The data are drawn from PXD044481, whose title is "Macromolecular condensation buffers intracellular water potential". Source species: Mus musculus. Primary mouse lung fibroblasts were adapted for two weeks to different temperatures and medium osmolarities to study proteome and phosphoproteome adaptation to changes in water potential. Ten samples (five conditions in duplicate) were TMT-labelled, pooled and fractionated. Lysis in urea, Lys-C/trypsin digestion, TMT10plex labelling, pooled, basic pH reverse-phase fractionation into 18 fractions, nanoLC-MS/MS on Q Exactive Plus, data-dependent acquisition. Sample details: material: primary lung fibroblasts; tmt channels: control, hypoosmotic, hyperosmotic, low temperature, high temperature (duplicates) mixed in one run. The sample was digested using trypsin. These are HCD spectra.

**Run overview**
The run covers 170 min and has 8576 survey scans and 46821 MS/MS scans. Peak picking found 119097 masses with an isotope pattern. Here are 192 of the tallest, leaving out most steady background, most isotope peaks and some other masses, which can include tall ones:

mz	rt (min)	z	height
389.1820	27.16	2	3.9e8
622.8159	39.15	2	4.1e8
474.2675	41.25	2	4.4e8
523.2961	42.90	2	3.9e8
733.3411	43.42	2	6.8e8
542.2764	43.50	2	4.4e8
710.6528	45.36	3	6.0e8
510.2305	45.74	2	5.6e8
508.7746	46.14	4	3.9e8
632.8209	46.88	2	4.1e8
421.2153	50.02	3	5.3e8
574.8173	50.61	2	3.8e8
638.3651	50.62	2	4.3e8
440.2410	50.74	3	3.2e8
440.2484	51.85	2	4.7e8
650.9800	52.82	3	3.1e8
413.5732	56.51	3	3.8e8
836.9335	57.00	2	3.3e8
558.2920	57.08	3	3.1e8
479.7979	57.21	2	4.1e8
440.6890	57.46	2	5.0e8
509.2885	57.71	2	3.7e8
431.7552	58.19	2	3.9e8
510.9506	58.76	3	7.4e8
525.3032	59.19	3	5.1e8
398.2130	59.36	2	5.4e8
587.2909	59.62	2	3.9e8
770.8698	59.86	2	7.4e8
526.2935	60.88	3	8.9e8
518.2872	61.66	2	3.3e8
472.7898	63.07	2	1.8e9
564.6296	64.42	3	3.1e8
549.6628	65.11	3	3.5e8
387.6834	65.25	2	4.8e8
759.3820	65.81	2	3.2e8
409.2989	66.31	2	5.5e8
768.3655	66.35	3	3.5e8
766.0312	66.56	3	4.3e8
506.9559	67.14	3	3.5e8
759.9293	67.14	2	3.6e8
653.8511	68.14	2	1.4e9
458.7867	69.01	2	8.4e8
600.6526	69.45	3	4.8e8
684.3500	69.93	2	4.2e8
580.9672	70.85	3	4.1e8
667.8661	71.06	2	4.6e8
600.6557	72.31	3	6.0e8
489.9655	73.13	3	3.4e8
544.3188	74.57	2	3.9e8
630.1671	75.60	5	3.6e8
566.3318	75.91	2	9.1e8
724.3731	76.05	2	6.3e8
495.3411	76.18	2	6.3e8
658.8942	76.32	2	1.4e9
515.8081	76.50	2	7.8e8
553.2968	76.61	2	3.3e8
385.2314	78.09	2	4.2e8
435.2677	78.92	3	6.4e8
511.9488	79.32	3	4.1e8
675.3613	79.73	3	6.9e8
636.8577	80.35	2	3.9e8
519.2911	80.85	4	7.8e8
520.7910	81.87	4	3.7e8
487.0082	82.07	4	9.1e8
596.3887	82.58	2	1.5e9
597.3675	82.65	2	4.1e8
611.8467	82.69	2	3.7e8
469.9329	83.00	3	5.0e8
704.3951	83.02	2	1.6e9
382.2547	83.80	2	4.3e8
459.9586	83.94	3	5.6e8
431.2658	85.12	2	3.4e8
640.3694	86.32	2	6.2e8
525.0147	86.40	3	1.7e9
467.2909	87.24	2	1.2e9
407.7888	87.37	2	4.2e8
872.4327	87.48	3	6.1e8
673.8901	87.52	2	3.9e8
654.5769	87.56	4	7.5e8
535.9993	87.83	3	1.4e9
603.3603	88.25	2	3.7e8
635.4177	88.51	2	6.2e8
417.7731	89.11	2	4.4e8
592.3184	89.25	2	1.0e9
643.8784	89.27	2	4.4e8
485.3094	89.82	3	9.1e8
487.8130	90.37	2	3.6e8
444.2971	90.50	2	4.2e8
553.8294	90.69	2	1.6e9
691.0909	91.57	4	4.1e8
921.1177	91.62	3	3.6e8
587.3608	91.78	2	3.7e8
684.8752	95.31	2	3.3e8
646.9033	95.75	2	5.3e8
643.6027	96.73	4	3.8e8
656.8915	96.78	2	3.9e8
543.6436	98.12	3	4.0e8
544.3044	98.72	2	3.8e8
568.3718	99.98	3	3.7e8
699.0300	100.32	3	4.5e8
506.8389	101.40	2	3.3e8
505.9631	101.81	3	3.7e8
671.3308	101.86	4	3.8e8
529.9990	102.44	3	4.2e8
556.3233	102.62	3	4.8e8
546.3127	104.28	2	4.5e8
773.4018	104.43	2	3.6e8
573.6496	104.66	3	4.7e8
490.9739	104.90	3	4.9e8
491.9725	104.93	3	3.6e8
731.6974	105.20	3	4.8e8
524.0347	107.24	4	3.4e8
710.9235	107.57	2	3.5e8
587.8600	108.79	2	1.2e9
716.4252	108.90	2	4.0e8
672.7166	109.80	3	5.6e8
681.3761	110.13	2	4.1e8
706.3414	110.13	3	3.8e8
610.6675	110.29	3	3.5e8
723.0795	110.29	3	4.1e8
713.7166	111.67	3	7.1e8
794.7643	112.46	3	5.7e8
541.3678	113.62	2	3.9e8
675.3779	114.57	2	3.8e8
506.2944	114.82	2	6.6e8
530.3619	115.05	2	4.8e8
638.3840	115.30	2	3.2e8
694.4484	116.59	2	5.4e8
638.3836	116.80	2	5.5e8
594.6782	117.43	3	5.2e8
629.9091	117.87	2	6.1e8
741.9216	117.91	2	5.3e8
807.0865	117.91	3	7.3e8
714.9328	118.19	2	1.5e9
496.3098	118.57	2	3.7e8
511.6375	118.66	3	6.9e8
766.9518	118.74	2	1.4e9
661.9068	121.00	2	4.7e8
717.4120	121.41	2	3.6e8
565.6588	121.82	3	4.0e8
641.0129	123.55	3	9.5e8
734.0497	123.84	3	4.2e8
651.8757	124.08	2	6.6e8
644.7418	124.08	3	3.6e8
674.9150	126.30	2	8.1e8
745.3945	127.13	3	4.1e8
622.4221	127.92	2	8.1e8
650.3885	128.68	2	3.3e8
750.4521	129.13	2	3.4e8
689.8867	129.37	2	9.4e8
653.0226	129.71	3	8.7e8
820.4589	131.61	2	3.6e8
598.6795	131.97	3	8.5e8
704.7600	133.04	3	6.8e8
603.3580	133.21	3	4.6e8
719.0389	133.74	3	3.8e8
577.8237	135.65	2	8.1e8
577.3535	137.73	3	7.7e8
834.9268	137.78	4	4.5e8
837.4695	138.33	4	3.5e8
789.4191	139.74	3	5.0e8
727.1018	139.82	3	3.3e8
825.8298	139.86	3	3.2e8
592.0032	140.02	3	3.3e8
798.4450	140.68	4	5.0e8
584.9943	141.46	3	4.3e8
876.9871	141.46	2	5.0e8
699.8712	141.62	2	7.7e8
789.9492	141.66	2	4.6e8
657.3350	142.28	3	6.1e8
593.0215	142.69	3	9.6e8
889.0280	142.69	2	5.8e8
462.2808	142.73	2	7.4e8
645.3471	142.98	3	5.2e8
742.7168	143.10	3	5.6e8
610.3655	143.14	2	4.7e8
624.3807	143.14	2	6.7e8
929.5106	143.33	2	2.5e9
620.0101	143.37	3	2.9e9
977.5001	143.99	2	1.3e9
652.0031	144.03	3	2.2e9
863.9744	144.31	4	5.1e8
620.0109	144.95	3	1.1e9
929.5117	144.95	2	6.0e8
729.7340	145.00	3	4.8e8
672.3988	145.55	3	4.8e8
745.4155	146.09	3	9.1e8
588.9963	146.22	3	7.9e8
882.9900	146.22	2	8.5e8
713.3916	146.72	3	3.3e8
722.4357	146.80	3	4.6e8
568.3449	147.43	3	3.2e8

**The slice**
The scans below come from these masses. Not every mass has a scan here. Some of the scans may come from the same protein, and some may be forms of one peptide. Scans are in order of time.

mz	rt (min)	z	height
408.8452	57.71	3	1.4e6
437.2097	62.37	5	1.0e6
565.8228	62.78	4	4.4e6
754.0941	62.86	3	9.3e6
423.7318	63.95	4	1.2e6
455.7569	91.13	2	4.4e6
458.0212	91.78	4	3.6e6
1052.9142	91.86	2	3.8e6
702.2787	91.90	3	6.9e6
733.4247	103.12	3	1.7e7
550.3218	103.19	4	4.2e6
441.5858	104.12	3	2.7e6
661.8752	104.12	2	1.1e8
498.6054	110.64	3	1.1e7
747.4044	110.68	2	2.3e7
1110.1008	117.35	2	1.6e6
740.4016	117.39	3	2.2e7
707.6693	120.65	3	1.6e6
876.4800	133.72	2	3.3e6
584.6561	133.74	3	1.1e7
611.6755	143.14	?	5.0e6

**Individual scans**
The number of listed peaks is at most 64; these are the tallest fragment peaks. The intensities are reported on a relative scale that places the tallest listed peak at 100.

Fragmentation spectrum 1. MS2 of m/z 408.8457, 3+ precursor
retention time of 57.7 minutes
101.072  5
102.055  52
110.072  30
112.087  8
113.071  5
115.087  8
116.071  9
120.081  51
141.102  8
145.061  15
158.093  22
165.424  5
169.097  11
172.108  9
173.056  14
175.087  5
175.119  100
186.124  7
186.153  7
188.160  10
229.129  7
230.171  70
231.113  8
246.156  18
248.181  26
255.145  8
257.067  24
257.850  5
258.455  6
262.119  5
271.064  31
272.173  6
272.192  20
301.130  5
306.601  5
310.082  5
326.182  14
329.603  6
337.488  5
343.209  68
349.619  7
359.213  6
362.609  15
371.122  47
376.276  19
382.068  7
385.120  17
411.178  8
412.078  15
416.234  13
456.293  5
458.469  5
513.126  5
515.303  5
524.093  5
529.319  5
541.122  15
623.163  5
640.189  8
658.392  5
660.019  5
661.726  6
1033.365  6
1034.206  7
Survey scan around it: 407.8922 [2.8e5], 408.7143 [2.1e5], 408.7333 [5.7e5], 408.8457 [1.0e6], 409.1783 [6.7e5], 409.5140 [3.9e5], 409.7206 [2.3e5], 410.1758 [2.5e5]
Peak assignments:
175.119,y1
272.173,y2
343.209,y3
172.108,y3++
456.293,y4
158.093,y1-NH3
255.145,y2-NH3
326.182,y3-NH3
102.055,Imm-E
112.087,Imm-R-NH3
Best match: [Acetyl]-M[Oxidation]ESM[Oxidation]SELAPR [firm]
From: Protein canopy homolog 3 (Cnpy3, Q9DAU1)

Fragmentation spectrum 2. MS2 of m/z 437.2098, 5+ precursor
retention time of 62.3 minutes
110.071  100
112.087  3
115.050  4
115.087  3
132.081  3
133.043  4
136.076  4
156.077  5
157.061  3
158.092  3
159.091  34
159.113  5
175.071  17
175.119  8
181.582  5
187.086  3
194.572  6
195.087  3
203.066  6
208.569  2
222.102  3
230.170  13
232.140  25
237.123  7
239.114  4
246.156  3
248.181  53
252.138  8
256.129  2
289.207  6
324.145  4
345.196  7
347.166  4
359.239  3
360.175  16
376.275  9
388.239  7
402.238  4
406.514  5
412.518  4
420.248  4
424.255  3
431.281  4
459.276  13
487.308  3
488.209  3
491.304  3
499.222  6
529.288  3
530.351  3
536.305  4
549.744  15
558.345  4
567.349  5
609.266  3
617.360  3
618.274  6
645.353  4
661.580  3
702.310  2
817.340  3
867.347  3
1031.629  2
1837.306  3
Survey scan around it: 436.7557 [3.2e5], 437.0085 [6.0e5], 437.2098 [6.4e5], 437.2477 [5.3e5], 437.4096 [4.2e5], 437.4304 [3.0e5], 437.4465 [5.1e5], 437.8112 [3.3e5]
Peak assignments:
175.119,y1
232.140,y2
347.166,y3
252.138,y4++
360.175,y6++
499.222,y8++
549.744,y9++
618.274,y10++
412.518,y10+++
345.196,b1
158.092,y1-NH3
702.310,y6-NH3
817.340,y7-NH3
609.266,y10-H2O++
239.114,internal HT
324.145,internal WH
488.209,internal DTDR
110.071,Imm-H
112.087,Imm-R-NH3
136.076,Imm-Y
159.091,Imm-W
230.170,tag ion
Best match: [TMT6plex]-DSVSAAWHTYDTDRDGR picked at isotope +1 [firm]
From: Reticulocalbin-3 (Rcn3, Q8BH97)

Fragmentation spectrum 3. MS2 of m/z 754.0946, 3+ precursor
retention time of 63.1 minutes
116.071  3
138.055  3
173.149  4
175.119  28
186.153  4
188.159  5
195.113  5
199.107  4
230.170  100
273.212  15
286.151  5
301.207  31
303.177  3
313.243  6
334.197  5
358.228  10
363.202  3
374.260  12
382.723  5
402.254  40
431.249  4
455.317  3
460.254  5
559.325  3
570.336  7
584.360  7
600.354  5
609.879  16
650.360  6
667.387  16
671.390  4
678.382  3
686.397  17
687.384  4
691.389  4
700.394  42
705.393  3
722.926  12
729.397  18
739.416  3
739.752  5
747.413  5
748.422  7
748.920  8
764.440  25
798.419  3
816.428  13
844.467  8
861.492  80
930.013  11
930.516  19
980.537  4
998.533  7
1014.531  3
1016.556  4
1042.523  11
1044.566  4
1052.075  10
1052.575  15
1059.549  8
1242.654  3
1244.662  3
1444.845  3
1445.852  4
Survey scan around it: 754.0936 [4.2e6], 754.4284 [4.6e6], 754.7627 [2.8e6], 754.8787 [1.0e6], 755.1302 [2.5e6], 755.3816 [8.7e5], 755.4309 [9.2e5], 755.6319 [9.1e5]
Peak assignments:
175.119,y1
303.177,y2
570.336,y5
667.387,y6
334.197,y6++
764.440,y7
382.723,y7++
861.492,y8
431.249,y8++
609.879,y9++
1444.845,y11
722.926,y11++
980.537,y16++
301.207,b1
402.254,b2
600.354,b4
729.397,b5
816.428,b6
1042.523,b8
700.394,b9++
748.920,b10++
930.013,b14++
286.151,y2-NH3
650.360,y6-NH3
747.413,y7-NH3
844.467,y8-NH3
798.419,b6-H2O
691.389,b9-H2O++
273.212,a1
374.260,a2
1014.531,a8
748.422,precursor-NH3+++
195.113,internal PP
199.107,internal TP
363.202,internal PPPA
455.317,internal K[TMT6plex]P
460.254,internal PPPPA
559.325,internal PPPPAV
584.360,internal PEK[TMT6plex]
671.390,internal SPEK[TMT6plex]
230.170,tag ion
930.516,b14++ 13C
1445.852,y11 13C
Best match: [TMT6plex]-ATPTESPEK[TMT6plex]PPPPAVQR [firm]
From: Uncharacterized protein C1orf198 homolog (Q8C3W1)

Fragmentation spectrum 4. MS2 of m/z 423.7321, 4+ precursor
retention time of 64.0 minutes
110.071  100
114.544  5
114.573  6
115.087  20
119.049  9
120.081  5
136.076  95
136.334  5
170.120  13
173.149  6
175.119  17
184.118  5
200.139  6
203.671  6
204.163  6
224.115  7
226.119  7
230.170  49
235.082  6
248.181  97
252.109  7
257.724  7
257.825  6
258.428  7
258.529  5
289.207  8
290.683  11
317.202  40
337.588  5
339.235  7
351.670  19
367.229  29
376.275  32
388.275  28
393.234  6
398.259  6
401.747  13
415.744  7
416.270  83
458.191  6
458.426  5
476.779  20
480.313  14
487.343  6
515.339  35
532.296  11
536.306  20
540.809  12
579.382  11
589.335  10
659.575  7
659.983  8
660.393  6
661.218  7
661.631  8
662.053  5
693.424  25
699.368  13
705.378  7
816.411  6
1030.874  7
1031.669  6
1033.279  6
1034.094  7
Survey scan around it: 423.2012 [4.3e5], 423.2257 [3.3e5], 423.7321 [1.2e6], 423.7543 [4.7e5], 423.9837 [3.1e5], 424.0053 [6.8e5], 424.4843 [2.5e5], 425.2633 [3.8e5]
Peak assignments:
376.275,y1
536.306,y2
699.368,y3
367.229,b1
184.118,b1++
480.313,b2
579.382,b3
693.424,b4
415.744,b5++
339.235,a1
110.071,Imm-H
136.076,Imm-Y
230.170,tag ion
Best match: [TMT6plex]-HLVNHYYC[Carbamidomethyl]K[TMT6plex] [firm]
From: BTB/POZ domain-containing protein KCTD7 (Kctd7, Q8BJK1)

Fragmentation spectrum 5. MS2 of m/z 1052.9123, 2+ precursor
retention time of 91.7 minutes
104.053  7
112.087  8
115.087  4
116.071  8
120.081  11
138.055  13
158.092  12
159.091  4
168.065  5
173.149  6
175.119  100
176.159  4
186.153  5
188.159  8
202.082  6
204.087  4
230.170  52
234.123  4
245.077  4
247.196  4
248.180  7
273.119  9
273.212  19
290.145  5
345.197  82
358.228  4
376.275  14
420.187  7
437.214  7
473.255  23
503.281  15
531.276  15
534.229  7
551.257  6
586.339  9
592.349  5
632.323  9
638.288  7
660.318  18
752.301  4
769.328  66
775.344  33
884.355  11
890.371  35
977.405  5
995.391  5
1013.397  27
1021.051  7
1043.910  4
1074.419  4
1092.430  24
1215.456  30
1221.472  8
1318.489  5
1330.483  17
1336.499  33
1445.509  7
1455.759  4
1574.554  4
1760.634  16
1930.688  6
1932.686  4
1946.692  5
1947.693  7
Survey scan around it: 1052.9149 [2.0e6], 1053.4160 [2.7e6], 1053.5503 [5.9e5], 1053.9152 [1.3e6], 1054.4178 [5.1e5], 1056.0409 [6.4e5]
Peak assignments:
175.119,y1
290.145,y2
437.214,y3
551.257,y4
638.288,y5
769.328,y6
884.355,y7
1013.397,y8
1215.456,y10
1330.483,y11
1445.509,y12
1574.554,y13
1760.634,y14
345.197,b1
531.276,b2
660.318,b3
775.344,b4
890.371,b5
977.405,b6
1092.430,b7
1221.472,b8
1336.499,b9
158.092,y1-NH3
273.119,y2-NH3
420.187,y3-NH3
534.229,y4-NH3
752.301,y6-NH3
995.391,y8-H2O
1074.419,b7-H2O
1318.489,b9-H2O
503.281,a2
632.323,a3
1043.910,precursor-H2O++
202.082,internal SN
245.077,internal ED
104.053,Imm-M
112.087,Imm-R-NH3
120.081,Imm-F
159.091,Imm-W
230.170,tag ion
Best match: [TMT6plex]-DWEDDSDEDMSNFDR [firm]
From: Prostaglandin E synthase 3 (Ptges3, Q9R0Q7)

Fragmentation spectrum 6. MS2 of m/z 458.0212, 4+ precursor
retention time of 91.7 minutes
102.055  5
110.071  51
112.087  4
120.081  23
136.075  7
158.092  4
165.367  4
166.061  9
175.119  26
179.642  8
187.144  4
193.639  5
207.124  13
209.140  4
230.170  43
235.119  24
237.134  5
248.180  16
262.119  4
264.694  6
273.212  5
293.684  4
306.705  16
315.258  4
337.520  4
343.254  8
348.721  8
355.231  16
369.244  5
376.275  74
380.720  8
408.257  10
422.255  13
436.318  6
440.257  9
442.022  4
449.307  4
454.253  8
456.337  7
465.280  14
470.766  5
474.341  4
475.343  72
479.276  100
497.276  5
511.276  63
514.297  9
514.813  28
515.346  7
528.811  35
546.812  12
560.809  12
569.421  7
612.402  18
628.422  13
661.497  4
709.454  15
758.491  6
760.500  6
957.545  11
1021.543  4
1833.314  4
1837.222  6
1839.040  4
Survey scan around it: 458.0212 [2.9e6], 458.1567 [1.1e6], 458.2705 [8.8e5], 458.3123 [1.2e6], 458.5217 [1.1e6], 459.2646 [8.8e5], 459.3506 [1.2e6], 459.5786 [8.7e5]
Peak assignments:
376.275,y1
475.343,y2
612.402,y3
306.705,y3++
709.454,y4
355.231,y4++
193.639,b1++
380.720,b4++
454.253,b5++
1021.543,b6
511.276,b6++
560.809,b7++
957.545,b6-CH4SO
442.022,precursor-CH4SO++++
207.124,internal PH-CO
209.140,internal HV-CO
235.119,internal PH
237.134,internal HV
262.119,internal NF
110.071,Imm-H
112.087,Imm-R-NH3
120.081,Imm-F
230.170,tag ion
Best match: [TMT6plex]-RM[Oxidation]LNFNVPHVK[TMT6plex] [firm]
From: Sec1 family domain-containing protein 1 (Scfd1, Q8BRF7)

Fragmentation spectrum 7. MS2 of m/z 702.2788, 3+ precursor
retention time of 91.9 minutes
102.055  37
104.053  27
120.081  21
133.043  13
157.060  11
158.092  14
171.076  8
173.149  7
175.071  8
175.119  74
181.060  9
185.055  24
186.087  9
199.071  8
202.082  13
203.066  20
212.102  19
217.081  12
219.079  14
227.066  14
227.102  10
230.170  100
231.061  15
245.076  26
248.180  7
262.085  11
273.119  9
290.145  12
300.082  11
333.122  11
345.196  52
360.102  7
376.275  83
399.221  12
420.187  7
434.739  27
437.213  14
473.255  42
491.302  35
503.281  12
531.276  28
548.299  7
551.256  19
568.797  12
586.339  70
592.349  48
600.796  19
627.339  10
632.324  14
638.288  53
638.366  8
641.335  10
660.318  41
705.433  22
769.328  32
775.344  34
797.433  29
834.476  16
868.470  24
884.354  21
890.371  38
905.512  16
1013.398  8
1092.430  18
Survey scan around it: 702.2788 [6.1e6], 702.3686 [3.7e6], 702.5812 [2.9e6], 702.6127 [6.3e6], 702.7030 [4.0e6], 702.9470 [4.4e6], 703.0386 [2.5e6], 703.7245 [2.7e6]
Same neutral mass as scan 5, at another charge and at about the same time. Shared peaks include scan 5's y1, y2, y3, y4, y5, y6, y7 and y8.
Peak assignments:
175.119,y1
290.145,y2
437.213,y3
551.256,y4
638.288,y5
769.328,y6
884.354,y7
1013.398,y8
345.196,b1
531.276,b2
660.318,b3
775.344,b4
890.371,b5
1092.430,b7
158.092,y1-NH3
273.119,y2-NH3
420.187,y3-NH3
503.281,a2
632.324,a3
333.122,internal MSN
360.102,internal EDD
102.055,Imm-E
104.053,Imm-M
120.081,Imm-F
230.170,tag ion
Best match: [TMT6plex]-DWEDDSDEDMSNFDR [firm]
From: Prostaglandin E synthase 3 (Ptges3, Q9R0Q7)
Probable co-eluting peptide: [TMT6plex]-QDLPNAM[Oxidation]NAAEITDK[TMT6plex], charge 3, m/z 702.37; its peaks: y1 376.275, b2 473.255, y2 491.302, b3 586.339, y3 592.349, y4 705.433, b5 797.433, y5 834.476, b6 868.470, y6 905.512

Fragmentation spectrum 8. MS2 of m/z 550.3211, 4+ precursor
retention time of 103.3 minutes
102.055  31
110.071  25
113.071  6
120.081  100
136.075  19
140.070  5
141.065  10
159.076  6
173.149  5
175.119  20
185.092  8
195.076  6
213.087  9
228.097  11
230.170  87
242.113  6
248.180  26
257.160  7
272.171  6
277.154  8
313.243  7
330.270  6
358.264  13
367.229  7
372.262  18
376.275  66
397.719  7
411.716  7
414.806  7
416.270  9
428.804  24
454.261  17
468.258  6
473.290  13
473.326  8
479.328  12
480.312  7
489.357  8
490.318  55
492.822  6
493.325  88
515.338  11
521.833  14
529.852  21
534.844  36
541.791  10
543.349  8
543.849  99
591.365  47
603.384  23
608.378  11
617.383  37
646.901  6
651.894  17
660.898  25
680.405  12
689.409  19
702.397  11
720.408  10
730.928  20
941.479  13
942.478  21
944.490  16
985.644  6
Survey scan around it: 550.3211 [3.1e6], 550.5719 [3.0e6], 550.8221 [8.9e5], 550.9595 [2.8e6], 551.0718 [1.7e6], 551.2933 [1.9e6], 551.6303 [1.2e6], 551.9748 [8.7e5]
Peak assignments:
376.275,y1
490.318,y2
591.365,y3
720.408,y4
372.262,b3++
428.804,b4++
985.644,b5
493.325,b5++
543.849,b6++
617.383,b7++
660.898,b8++
689.409,b9++
358.264,y1-H2O
473.290,y2-NH3
702.397,y4-H2O
534.844,b6-H2O++
608.378,b7-H2O++
651.894,b8-H2O++
680.405,b9-H2O++
730.928,b10-H2O++
141.065,internal GT-H2O
159.076,internal GT
102.055,Imm-E
120.081,Imm-F
230.170,tag ion
Best match: [TMT6plex]-K[TMT6plex]GVLETFSGTETNK[TMT6plex] [firm]
From: GTP:AMP phosphotransferase AK3, mitochondrial (Ak3, Q9WTP7)

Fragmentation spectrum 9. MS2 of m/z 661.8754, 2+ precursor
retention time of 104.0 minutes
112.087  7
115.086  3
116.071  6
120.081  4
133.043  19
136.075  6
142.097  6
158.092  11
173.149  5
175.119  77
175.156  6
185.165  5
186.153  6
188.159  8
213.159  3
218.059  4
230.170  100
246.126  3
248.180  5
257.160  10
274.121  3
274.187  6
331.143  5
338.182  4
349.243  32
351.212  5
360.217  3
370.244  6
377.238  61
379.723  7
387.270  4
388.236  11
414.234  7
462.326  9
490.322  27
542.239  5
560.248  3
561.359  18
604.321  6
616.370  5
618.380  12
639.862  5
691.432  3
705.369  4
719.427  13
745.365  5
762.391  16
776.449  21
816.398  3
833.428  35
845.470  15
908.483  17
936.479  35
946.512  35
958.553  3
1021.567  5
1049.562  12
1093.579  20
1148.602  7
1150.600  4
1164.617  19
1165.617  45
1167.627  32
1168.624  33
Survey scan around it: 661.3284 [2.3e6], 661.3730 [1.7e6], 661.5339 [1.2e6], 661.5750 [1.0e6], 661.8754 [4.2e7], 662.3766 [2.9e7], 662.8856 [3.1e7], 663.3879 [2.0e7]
Peak assignments:
175.119,y1
274.187,y2
387.270,y3
604.321,y5
705.369,y6
762.391,y7
833.428,y8
946.512,y9
377.238,b1
490.322,b2
561.359,b3
618.380,b4
719.427,b5
776.449,b6
936.479,b7
1049.562,b8
158.092,y1-NH3
257.160,y2-NH3
370.244,y3-NH3
745.365,y7-NH3
816.398,y8-NH3
349.243,a1
462.326,a2
691.432,a5
908.483,a7
1021.567,a8
185.165,internal LV-CO
213.159,internal LV
218.059,internal GC[Carbamidomethyl]
246.126,internal C[Carbamidomethyl]L-CO
274.121,internal C[Carbamidomethyl]L
331.143,internal GC[Carbamidomethyl]L
112.087,Imm-R-NH3
120.081,Imm-F
133.043,Imm-C(cam)
230.170,tag ion
Best match: [TMT6plex]-FIAGTGC[Carbamidomethyl]LVR [firm]
From: Glycerol-3-phosphate phosphatase (Pgp, Q8CHP8)

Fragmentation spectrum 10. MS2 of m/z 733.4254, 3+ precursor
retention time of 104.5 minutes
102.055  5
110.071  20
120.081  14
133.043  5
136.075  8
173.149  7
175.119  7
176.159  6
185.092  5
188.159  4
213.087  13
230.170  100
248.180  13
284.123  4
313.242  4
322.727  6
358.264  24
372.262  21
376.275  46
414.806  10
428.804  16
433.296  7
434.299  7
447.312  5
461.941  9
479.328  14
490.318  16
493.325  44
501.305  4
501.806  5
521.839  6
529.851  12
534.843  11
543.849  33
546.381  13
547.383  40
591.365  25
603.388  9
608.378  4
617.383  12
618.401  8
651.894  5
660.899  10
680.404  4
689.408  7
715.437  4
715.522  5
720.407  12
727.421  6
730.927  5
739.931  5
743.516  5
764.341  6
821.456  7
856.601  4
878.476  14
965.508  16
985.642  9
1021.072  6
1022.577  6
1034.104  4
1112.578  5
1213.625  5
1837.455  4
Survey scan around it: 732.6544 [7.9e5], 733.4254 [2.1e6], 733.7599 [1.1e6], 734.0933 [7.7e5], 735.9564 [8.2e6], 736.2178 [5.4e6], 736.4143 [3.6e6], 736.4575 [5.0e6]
The same neutral mass as scan 8, at another charge. Recurring here: scan 8's b6++, b7++, b8++, b9++, y1, y2, y3 and y4.
Peak assignments:
376.275,y1
490.318,y2
591.365,y3
720.407,y4
821.456,y5
878.476,y6
965.508,y7
1112.578,y8
1213.625,y9
322.727,b2++
743.516,b3
372.262,b3++
856.601,b4
428.804,b4++
985.642,b5
493.325,b5++
543.849,b6++
617.383,b7++
660.899,b8++
689.408,b9++
739.931,b10++
358.264,y1-H2O
534.843,b6-H2O++
608.378,b7-H2O++
651.894,b8-H2O++
680.404,b9-H2O++
730.927,b10-H2O++
715.522,a3
727.421,precursor-H2O+++
102.055,Imm-E
120.081,Imm-F
230.170,tag ion
Best match: [TMT6plex]-K[TMT6plex]GVLETFSGTETNK[TMT6plex] [firm]
From: GTP:AMP phosphotransferase AK3, mitochondrial (Ak3, Q9WTP7)

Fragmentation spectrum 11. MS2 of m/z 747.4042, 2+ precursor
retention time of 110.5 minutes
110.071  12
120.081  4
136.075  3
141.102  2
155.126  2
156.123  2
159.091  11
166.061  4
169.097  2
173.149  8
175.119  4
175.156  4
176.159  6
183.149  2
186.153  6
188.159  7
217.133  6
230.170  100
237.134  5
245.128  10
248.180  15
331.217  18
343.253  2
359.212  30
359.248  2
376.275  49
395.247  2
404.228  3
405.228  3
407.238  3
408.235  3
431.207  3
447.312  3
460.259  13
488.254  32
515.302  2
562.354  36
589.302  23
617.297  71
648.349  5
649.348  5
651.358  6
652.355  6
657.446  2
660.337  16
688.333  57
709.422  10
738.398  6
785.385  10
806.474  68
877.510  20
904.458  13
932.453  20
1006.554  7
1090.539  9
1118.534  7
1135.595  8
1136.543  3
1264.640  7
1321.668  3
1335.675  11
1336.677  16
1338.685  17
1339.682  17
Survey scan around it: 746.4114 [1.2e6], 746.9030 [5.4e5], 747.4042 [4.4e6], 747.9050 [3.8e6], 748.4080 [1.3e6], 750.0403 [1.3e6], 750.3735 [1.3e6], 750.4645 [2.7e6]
Peak assignments:
376.275,y1
562.354,y2
709.422,y3
806.474,y4
877.510,y5
1006.554,y6
1135.595,y7
359.212,b1
488.254,b2
617.297,b3
688.333,b4
785.385,b5
932.453,b6
1118.534,b7
359.248,y1-NH3
331.217,a1
460.259,a2
589.302,a3
660.337,a4
904.458,a6
1090.539,a7
738.398,precursor-H2O++
141.102,internal AP-CO
169.097,internal AP
217.133,internal PF-CO
245.128,internal PF
431.207,internal PFW
120.081,Imm-F
159.091,Imm-W
230.170,tag ion
Best match: [TMT6plex]-EEEAPFWK[TMT6plex] [firm]
From: Uncharacterized protein C1orf198 homolog (Q8C3W1)

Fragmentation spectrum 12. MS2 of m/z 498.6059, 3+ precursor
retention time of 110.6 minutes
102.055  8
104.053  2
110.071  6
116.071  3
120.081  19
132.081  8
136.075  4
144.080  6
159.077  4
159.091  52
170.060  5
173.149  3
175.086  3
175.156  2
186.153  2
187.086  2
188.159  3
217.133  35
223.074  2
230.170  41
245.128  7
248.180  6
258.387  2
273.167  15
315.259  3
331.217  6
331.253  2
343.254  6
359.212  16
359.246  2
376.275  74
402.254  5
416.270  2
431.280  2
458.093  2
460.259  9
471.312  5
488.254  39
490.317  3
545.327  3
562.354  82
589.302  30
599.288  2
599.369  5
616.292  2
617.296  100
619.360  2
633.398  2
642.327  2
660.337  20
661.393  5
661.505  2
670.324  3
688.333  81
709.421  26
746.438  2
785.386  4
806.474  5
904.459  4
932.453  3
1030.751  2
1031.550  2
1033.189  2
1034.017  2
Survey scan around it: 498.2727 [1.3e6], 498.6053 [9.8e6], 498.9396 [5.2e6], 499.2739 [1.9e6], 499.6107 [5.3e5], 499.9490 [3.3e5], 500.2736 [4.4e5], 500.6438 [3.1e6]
The same neutral mass as scan 11, at another charge and at about the same time. Recurring here: that scan's b3, b4, b5, b6, y1, y2, y3 and y4.
Peak assignments:
376.275,y1
562.354,y2
709.421,y3
806.474,y4
359.212,b1
488.254,b2
617.296,b3
688.333,b4
785.386,b5
932.453,b6
359.246,y1-NH3
545.327,y2-NH3
273.167,y2-NH3++
599.288,b3-H2O
670.324,b4-H2O
331.217,a1
460.259,a2
589.302,a3
660.337,a4
904.459,a6
217.133,internal PF-CO
245.128,internal PF
102.055,Imm-E
120.081,Imm-F
159.091,Imm-W
230.170,tag ion
Best match: [TMT6plex]-EEEAPFWK[TMT6plex] [firm]
From: Uncharacterized protein C1orf198 homolog (Q8C3W1)

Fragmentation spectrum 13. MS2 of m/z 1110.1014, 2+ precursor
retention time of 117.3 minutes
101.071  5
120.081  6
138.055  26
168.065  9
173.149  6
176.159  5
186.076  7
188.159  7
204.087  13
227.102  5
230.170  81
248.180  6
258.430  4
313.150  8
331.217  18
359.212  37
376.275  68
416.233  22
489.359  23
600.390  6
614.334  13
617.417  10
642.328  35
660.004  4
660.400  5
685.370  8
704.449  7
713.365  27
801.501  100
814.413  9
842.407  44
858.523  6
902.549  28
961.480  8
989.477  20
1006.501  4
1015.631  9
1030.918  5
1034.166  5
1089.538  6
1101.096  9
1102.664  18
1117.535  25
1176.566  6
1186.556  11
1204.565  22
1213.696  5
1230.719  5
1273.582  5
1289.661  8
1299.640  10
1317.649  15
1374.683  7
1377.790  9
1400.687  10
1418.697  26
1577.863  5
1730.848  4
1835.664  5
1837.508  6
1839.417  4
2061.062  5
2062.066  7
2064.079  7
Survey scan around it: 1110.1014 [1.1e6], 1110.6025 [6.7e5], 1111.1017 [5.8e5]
Peak assignments:
376.275,y1
489.359,y2
617.417,y3
704.449,y4
801.501,y5
902.549,y6
1015.631,y7
1102.664,y8
1230.719,y9
1377.790,y10
1577.863,y12
359.212,b1
416.233,b2
642.328,b4
713.365,b5
842.407,b6
989.477,b7
1117.535,b8
1204.565,b9
1317.649,b10
1418.697,b11
1730.848,b14
600.390,y3-NH3
1213.696,y9-NH3
1186.556,b9-H2O
1299.640,b10-H2O
1400.687,b11-H2O
331.217,a1
614.334,a4
685.370,a5
814.413,a6
961.480,a7
1089.538,a8
1176.566,a9
1289.661,a10
1101.096,precursor-H2O++
227.102,internal PE
313.150,internal PSQ
101.071,Imm-Q
120.081,Imm-F
230.170,tag ion
Best match: [TMT6plex]-EGPEAEFQSLTPSQIK[TMT6plex] [firm]
From: Uncharacterized protein C1orf198 homolog (Q8C3W1)

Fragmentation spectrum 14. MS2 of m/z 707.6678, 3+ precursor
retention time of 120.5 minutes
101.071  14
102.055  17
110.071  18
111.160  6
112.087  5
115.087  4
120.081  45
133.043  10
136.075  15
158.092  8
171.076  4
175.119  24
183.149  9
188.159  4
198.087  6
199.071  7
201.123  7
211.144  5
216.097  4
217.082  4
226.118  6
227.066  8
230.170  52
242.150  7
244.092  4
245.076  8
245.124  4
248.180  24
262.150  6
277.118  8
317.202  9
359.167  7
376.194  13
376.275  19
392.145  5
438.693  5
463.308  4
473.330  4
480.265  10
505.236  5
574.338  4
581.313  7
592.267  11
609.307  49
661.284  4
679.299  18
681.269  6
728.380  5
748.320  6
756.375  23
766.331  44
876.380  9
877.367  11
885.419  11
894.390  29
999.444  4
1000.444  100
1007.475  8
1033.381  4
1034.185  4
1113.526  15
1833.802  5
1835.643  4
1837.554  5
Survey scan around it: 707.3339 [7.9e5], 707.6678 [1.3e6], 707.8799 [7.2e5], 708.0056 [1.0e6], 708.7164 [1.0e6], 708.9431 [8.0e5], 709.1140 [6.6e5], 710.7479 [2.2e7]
Peak assignments:
175.119,y1
262.150,y2
376.194,y3
505.236,y4
592.267,y5
679.299,y6
766.331,y7
894.390,y8
1007.475,y9
317.202,b1
480.265,b2
609.307,b3
756.375,b4
885.419,b5
1000.444,b6
1113.526,b7
158.092,y1-NH3
245.124,y2-NH3
359.167,y3-NH3
661.284,y6-H2O
748.320,y7-H2O
876.380,y8-H2O
877.367,y8-NH3
438.693,y8-H2O++
581.313,a3
728.380,a4
198.087,internal QS-H2O
199.071,internal SE-H2O
216.097,internal QS
217.082,internal SE
227.066,internal ED-H2O
242.150,internal LQ
244.092,internal EN
245.076,internal ED
277.118,internal EF
392.145,internal FED
101.071,Imm-Q
102.055,Imm-E
112.087,Imm-R-NH3
120.081,Imm-F
136.075,Imm-Y
230.170,tag ion
Best match: [TMT6plex]-SYEFEDLLQSSSENSR picked at isotope +1 [firm]
From: DENN domain-containing protein 2A (Dennd2a, Q8C4S8)

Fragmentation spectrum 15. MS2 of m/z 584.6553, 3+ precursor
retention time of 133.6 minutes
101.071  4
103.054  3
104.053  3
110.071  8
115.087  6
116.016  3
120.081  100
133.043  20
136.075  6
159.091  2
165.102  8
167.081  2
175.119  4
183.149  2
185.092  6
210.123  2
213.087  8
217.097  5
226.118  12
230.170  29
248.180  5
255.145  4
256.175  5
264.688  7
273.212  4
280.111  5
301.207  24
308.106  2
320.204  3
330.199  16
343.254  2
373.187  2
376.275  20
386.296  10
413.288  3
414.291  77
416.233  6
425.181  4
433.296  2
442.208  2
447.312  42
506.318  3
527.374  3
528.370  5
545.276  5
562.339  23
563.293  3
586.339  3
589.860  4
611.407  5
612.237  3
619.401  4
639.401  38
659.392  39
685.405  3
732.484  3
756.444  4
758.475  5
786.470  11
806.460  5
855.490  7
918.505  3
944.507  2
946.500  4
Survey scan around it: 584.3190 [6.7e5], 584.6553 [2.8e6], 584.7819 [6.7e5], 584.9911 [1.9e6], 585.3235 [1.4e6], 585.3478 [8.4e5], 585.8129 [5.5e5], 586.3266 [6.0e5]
Peak assignments:
376.275,y1
447.312,y2
562.339,y3
659.392,y4
330.199,y4++
806.460,y5
301.207,b1
414.291,b2
639.401,b4
786.470,b5
946.500,b6
273.212,a1
386.296,a2
611.407,a4
758.475,a5
918.505,a6
185.092,internal PD-CO
213.087,internal PD
226.118,internal PQ
280.111,internal FC[Carbamidomethyl]-CO
308.106,internal FC[Carbamidomethyl]
373.187,internal PQF
101.071,Imm-Q
120.081,Imm-F
133.043,Imm-C(cam)
230.170,tag ion
Best match: [TMT6plex]-AIPQFC[Carbamidomethyl]FPDAK[TMT6plex] [firm]
From: DENN domain-containing protein 2A (Dennd2a, Q8C4S8) (or a close relative)

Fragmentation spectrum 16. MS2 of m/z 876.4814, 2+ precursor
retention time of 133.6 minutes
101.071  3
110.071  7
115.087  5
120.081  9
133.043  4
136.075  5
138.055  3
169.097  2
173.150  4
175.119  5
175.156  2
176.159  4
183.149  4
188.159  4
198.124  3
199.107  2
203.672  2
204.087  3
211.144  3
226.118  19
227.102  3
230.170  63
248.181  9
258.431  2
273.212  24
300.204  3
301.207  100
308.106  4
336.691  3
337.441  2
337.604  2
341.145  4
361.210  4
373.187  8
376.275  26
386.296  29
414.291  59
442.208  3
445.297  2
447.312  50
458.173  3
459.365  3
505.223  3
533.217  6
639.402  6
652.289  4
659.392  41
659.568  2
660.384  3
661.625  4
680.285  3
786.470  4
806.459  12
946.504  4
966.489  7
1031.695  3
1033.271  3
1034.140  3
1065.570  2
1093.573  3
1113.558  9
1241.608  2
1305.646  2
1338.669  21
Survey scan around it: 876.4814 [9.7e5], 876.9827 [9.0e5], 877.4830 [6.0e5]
The same neutral mass as scan 15, in a different charge state and at about the same time. The peaks in common include that scan's b2, b4, b5, b6, y1, y2, y4 and y5.
Peak assignments:
376.275,y1
447.312,y2
659.392,y4
806.459,y5
966.489,y6
1113.558,y7
1241.608,y8
1338.669,y9
301.207,b1
414.291,b2
639.402,b4
786.470,b5
946.504,b6
1093.573,b7
1305.646,b9
273.212,a1
386.296,a2
1065.570,a7
183.149,internal IP-CO
198.124,internal PQ-CO
211.144,internal IP
226.118,internal PQ
308.106,internal FC[Carbamidomethyl]
373.187,internal PQF
533.217,internal PQFC[Carbamidomethyl]
680.285,internal PQFC[Carbamidomethyl]F
101.071,Imm-Q
120.081,Imm-F
133.043,Imm-C(cam)
230.170,tag ion
Best match: [TMT6plex]-AIPQFC[Carbamidomethyl]FPDAK[TMT6plex] [firm]
From: DENN domain-containing protein 2A (Dennd2a, Q8C4S8) (or a close relative)

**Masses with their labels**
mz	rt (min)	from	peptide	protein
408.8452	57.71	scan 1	[Acetyl]-M[Oxidation]ESM[Oxidation]SELAPR	Cnpy3
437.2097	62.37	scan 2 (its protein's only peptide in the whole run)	[TMT6plex]-DSVSAAWHTYDTDRDGR picked at isotope +1	Rcn3 (rests on one peptide)
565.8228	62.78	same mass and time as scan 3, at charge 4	[TMT6plex]-ATPTESPEK[TMT6plex]PPPPAVQR	Uncharacterized protein C1orf198 homolog (Q8C3W1)
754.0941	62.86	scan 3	[TMT6plex]-ATPTESPEK[TMT6plex]PPPPAVQR	Uncharacterized protein C1orf198 homolog (Q8C3W1)
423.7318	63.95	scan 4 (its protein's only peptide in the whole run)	[TMT6plex]-HLVNHYYC[Carbamidomethyl]K[TMT6plex]	Kctd7 (rests on one peptide)
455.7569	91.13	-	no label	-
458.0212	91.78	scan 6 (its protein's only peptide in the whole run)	[TMT6plex]-RM[Oxidation]LNFNVPHVK[TMT6plex]	Scfd1 (rests on one peptide)
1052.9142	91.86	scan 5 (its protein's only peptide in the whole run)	[TMT6plex]-DWEDDSDEDMSNFDR	Ptges3 (rests on one peptide)
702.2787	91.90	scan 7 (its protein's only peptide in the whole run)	[TMT6plex]-DWEDDSDEDMSNFDR	Ptges3 (rests on one peptide)
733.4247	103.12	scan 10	[TMT6plex]-K[TMT6plex]GVLETFSGTETNK[TMT6plex]	Ak3
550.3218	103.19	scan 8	[TMT6plex]-K[TMT6plex]GVLETFSGTETNK[TMT6plex]	Ak3
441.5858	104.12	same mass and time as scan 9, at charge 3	[TMT6plex]-FIAGTGC[Carbamidomethyl]LVR	Pgp
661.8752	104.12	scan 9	[TMT6plex]-FIAGTGC[Carbamidomethyl]LVR	Pgp
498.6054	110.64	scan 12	[TMT6plex]-EEEAPFWK[TMT6plex]	Uncharacterized protein C1orf198 homolog (Q8C3W1)
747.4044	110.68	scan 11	[TMT6plex]-EEEAPFWK[TMT6plex]	Uncharacterized protein C1orf198 homolog (Q8C3W1)
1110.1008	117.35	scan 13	[TMT6plex]-EGPEAEFQSLTPSQIK[TMT6plex]	Uncharacterized protein C1orf198 homolog (Q8C3W1)
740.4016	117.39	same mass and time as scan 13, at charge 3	[TMT6plex]-EGPEAEFQSLTPSQIK[TMT6plex]	Uncharacterized protein C1orf198 homolog (Q8C3W1)
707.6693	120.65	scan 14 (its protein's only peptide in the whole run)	[TMT6plex]-SYEFEDLLQSSSENSR picked at isotope +1	Dennd2a (rests on one peptide)
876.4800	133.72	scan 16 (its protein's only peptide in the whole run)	[TMT6plex]-AIPQFC[Carbamidomethyl]FPDAK[TMT6plex]	Dennd2a (or a close relative) (rests on one peptide)
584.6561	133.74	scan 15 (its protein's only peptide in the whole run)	[TMT6plex]-AIPQFC[Carbamidomethyl]FPDAK[TMT6plex]	Dennd2a (or a close relative) (rests on one peptide)
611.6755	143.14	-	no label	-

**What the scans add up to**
- Scans 3, 11, 12 and 13: 3 peptides of Uncharacterized protein C1orf198 homolog (Q8C3W1). These scans cover residues 186-193, 201-216 and 273-289 of its 322 residues.
- Scans 14, 15 and 16: 2 peptides of DENN domain-containing protein 2A (Dennd2a, Q8C4S8). These scans cover residues 327-342 and 603-613 of its 1000 residues. 1 of the peptides could also come from a close relative.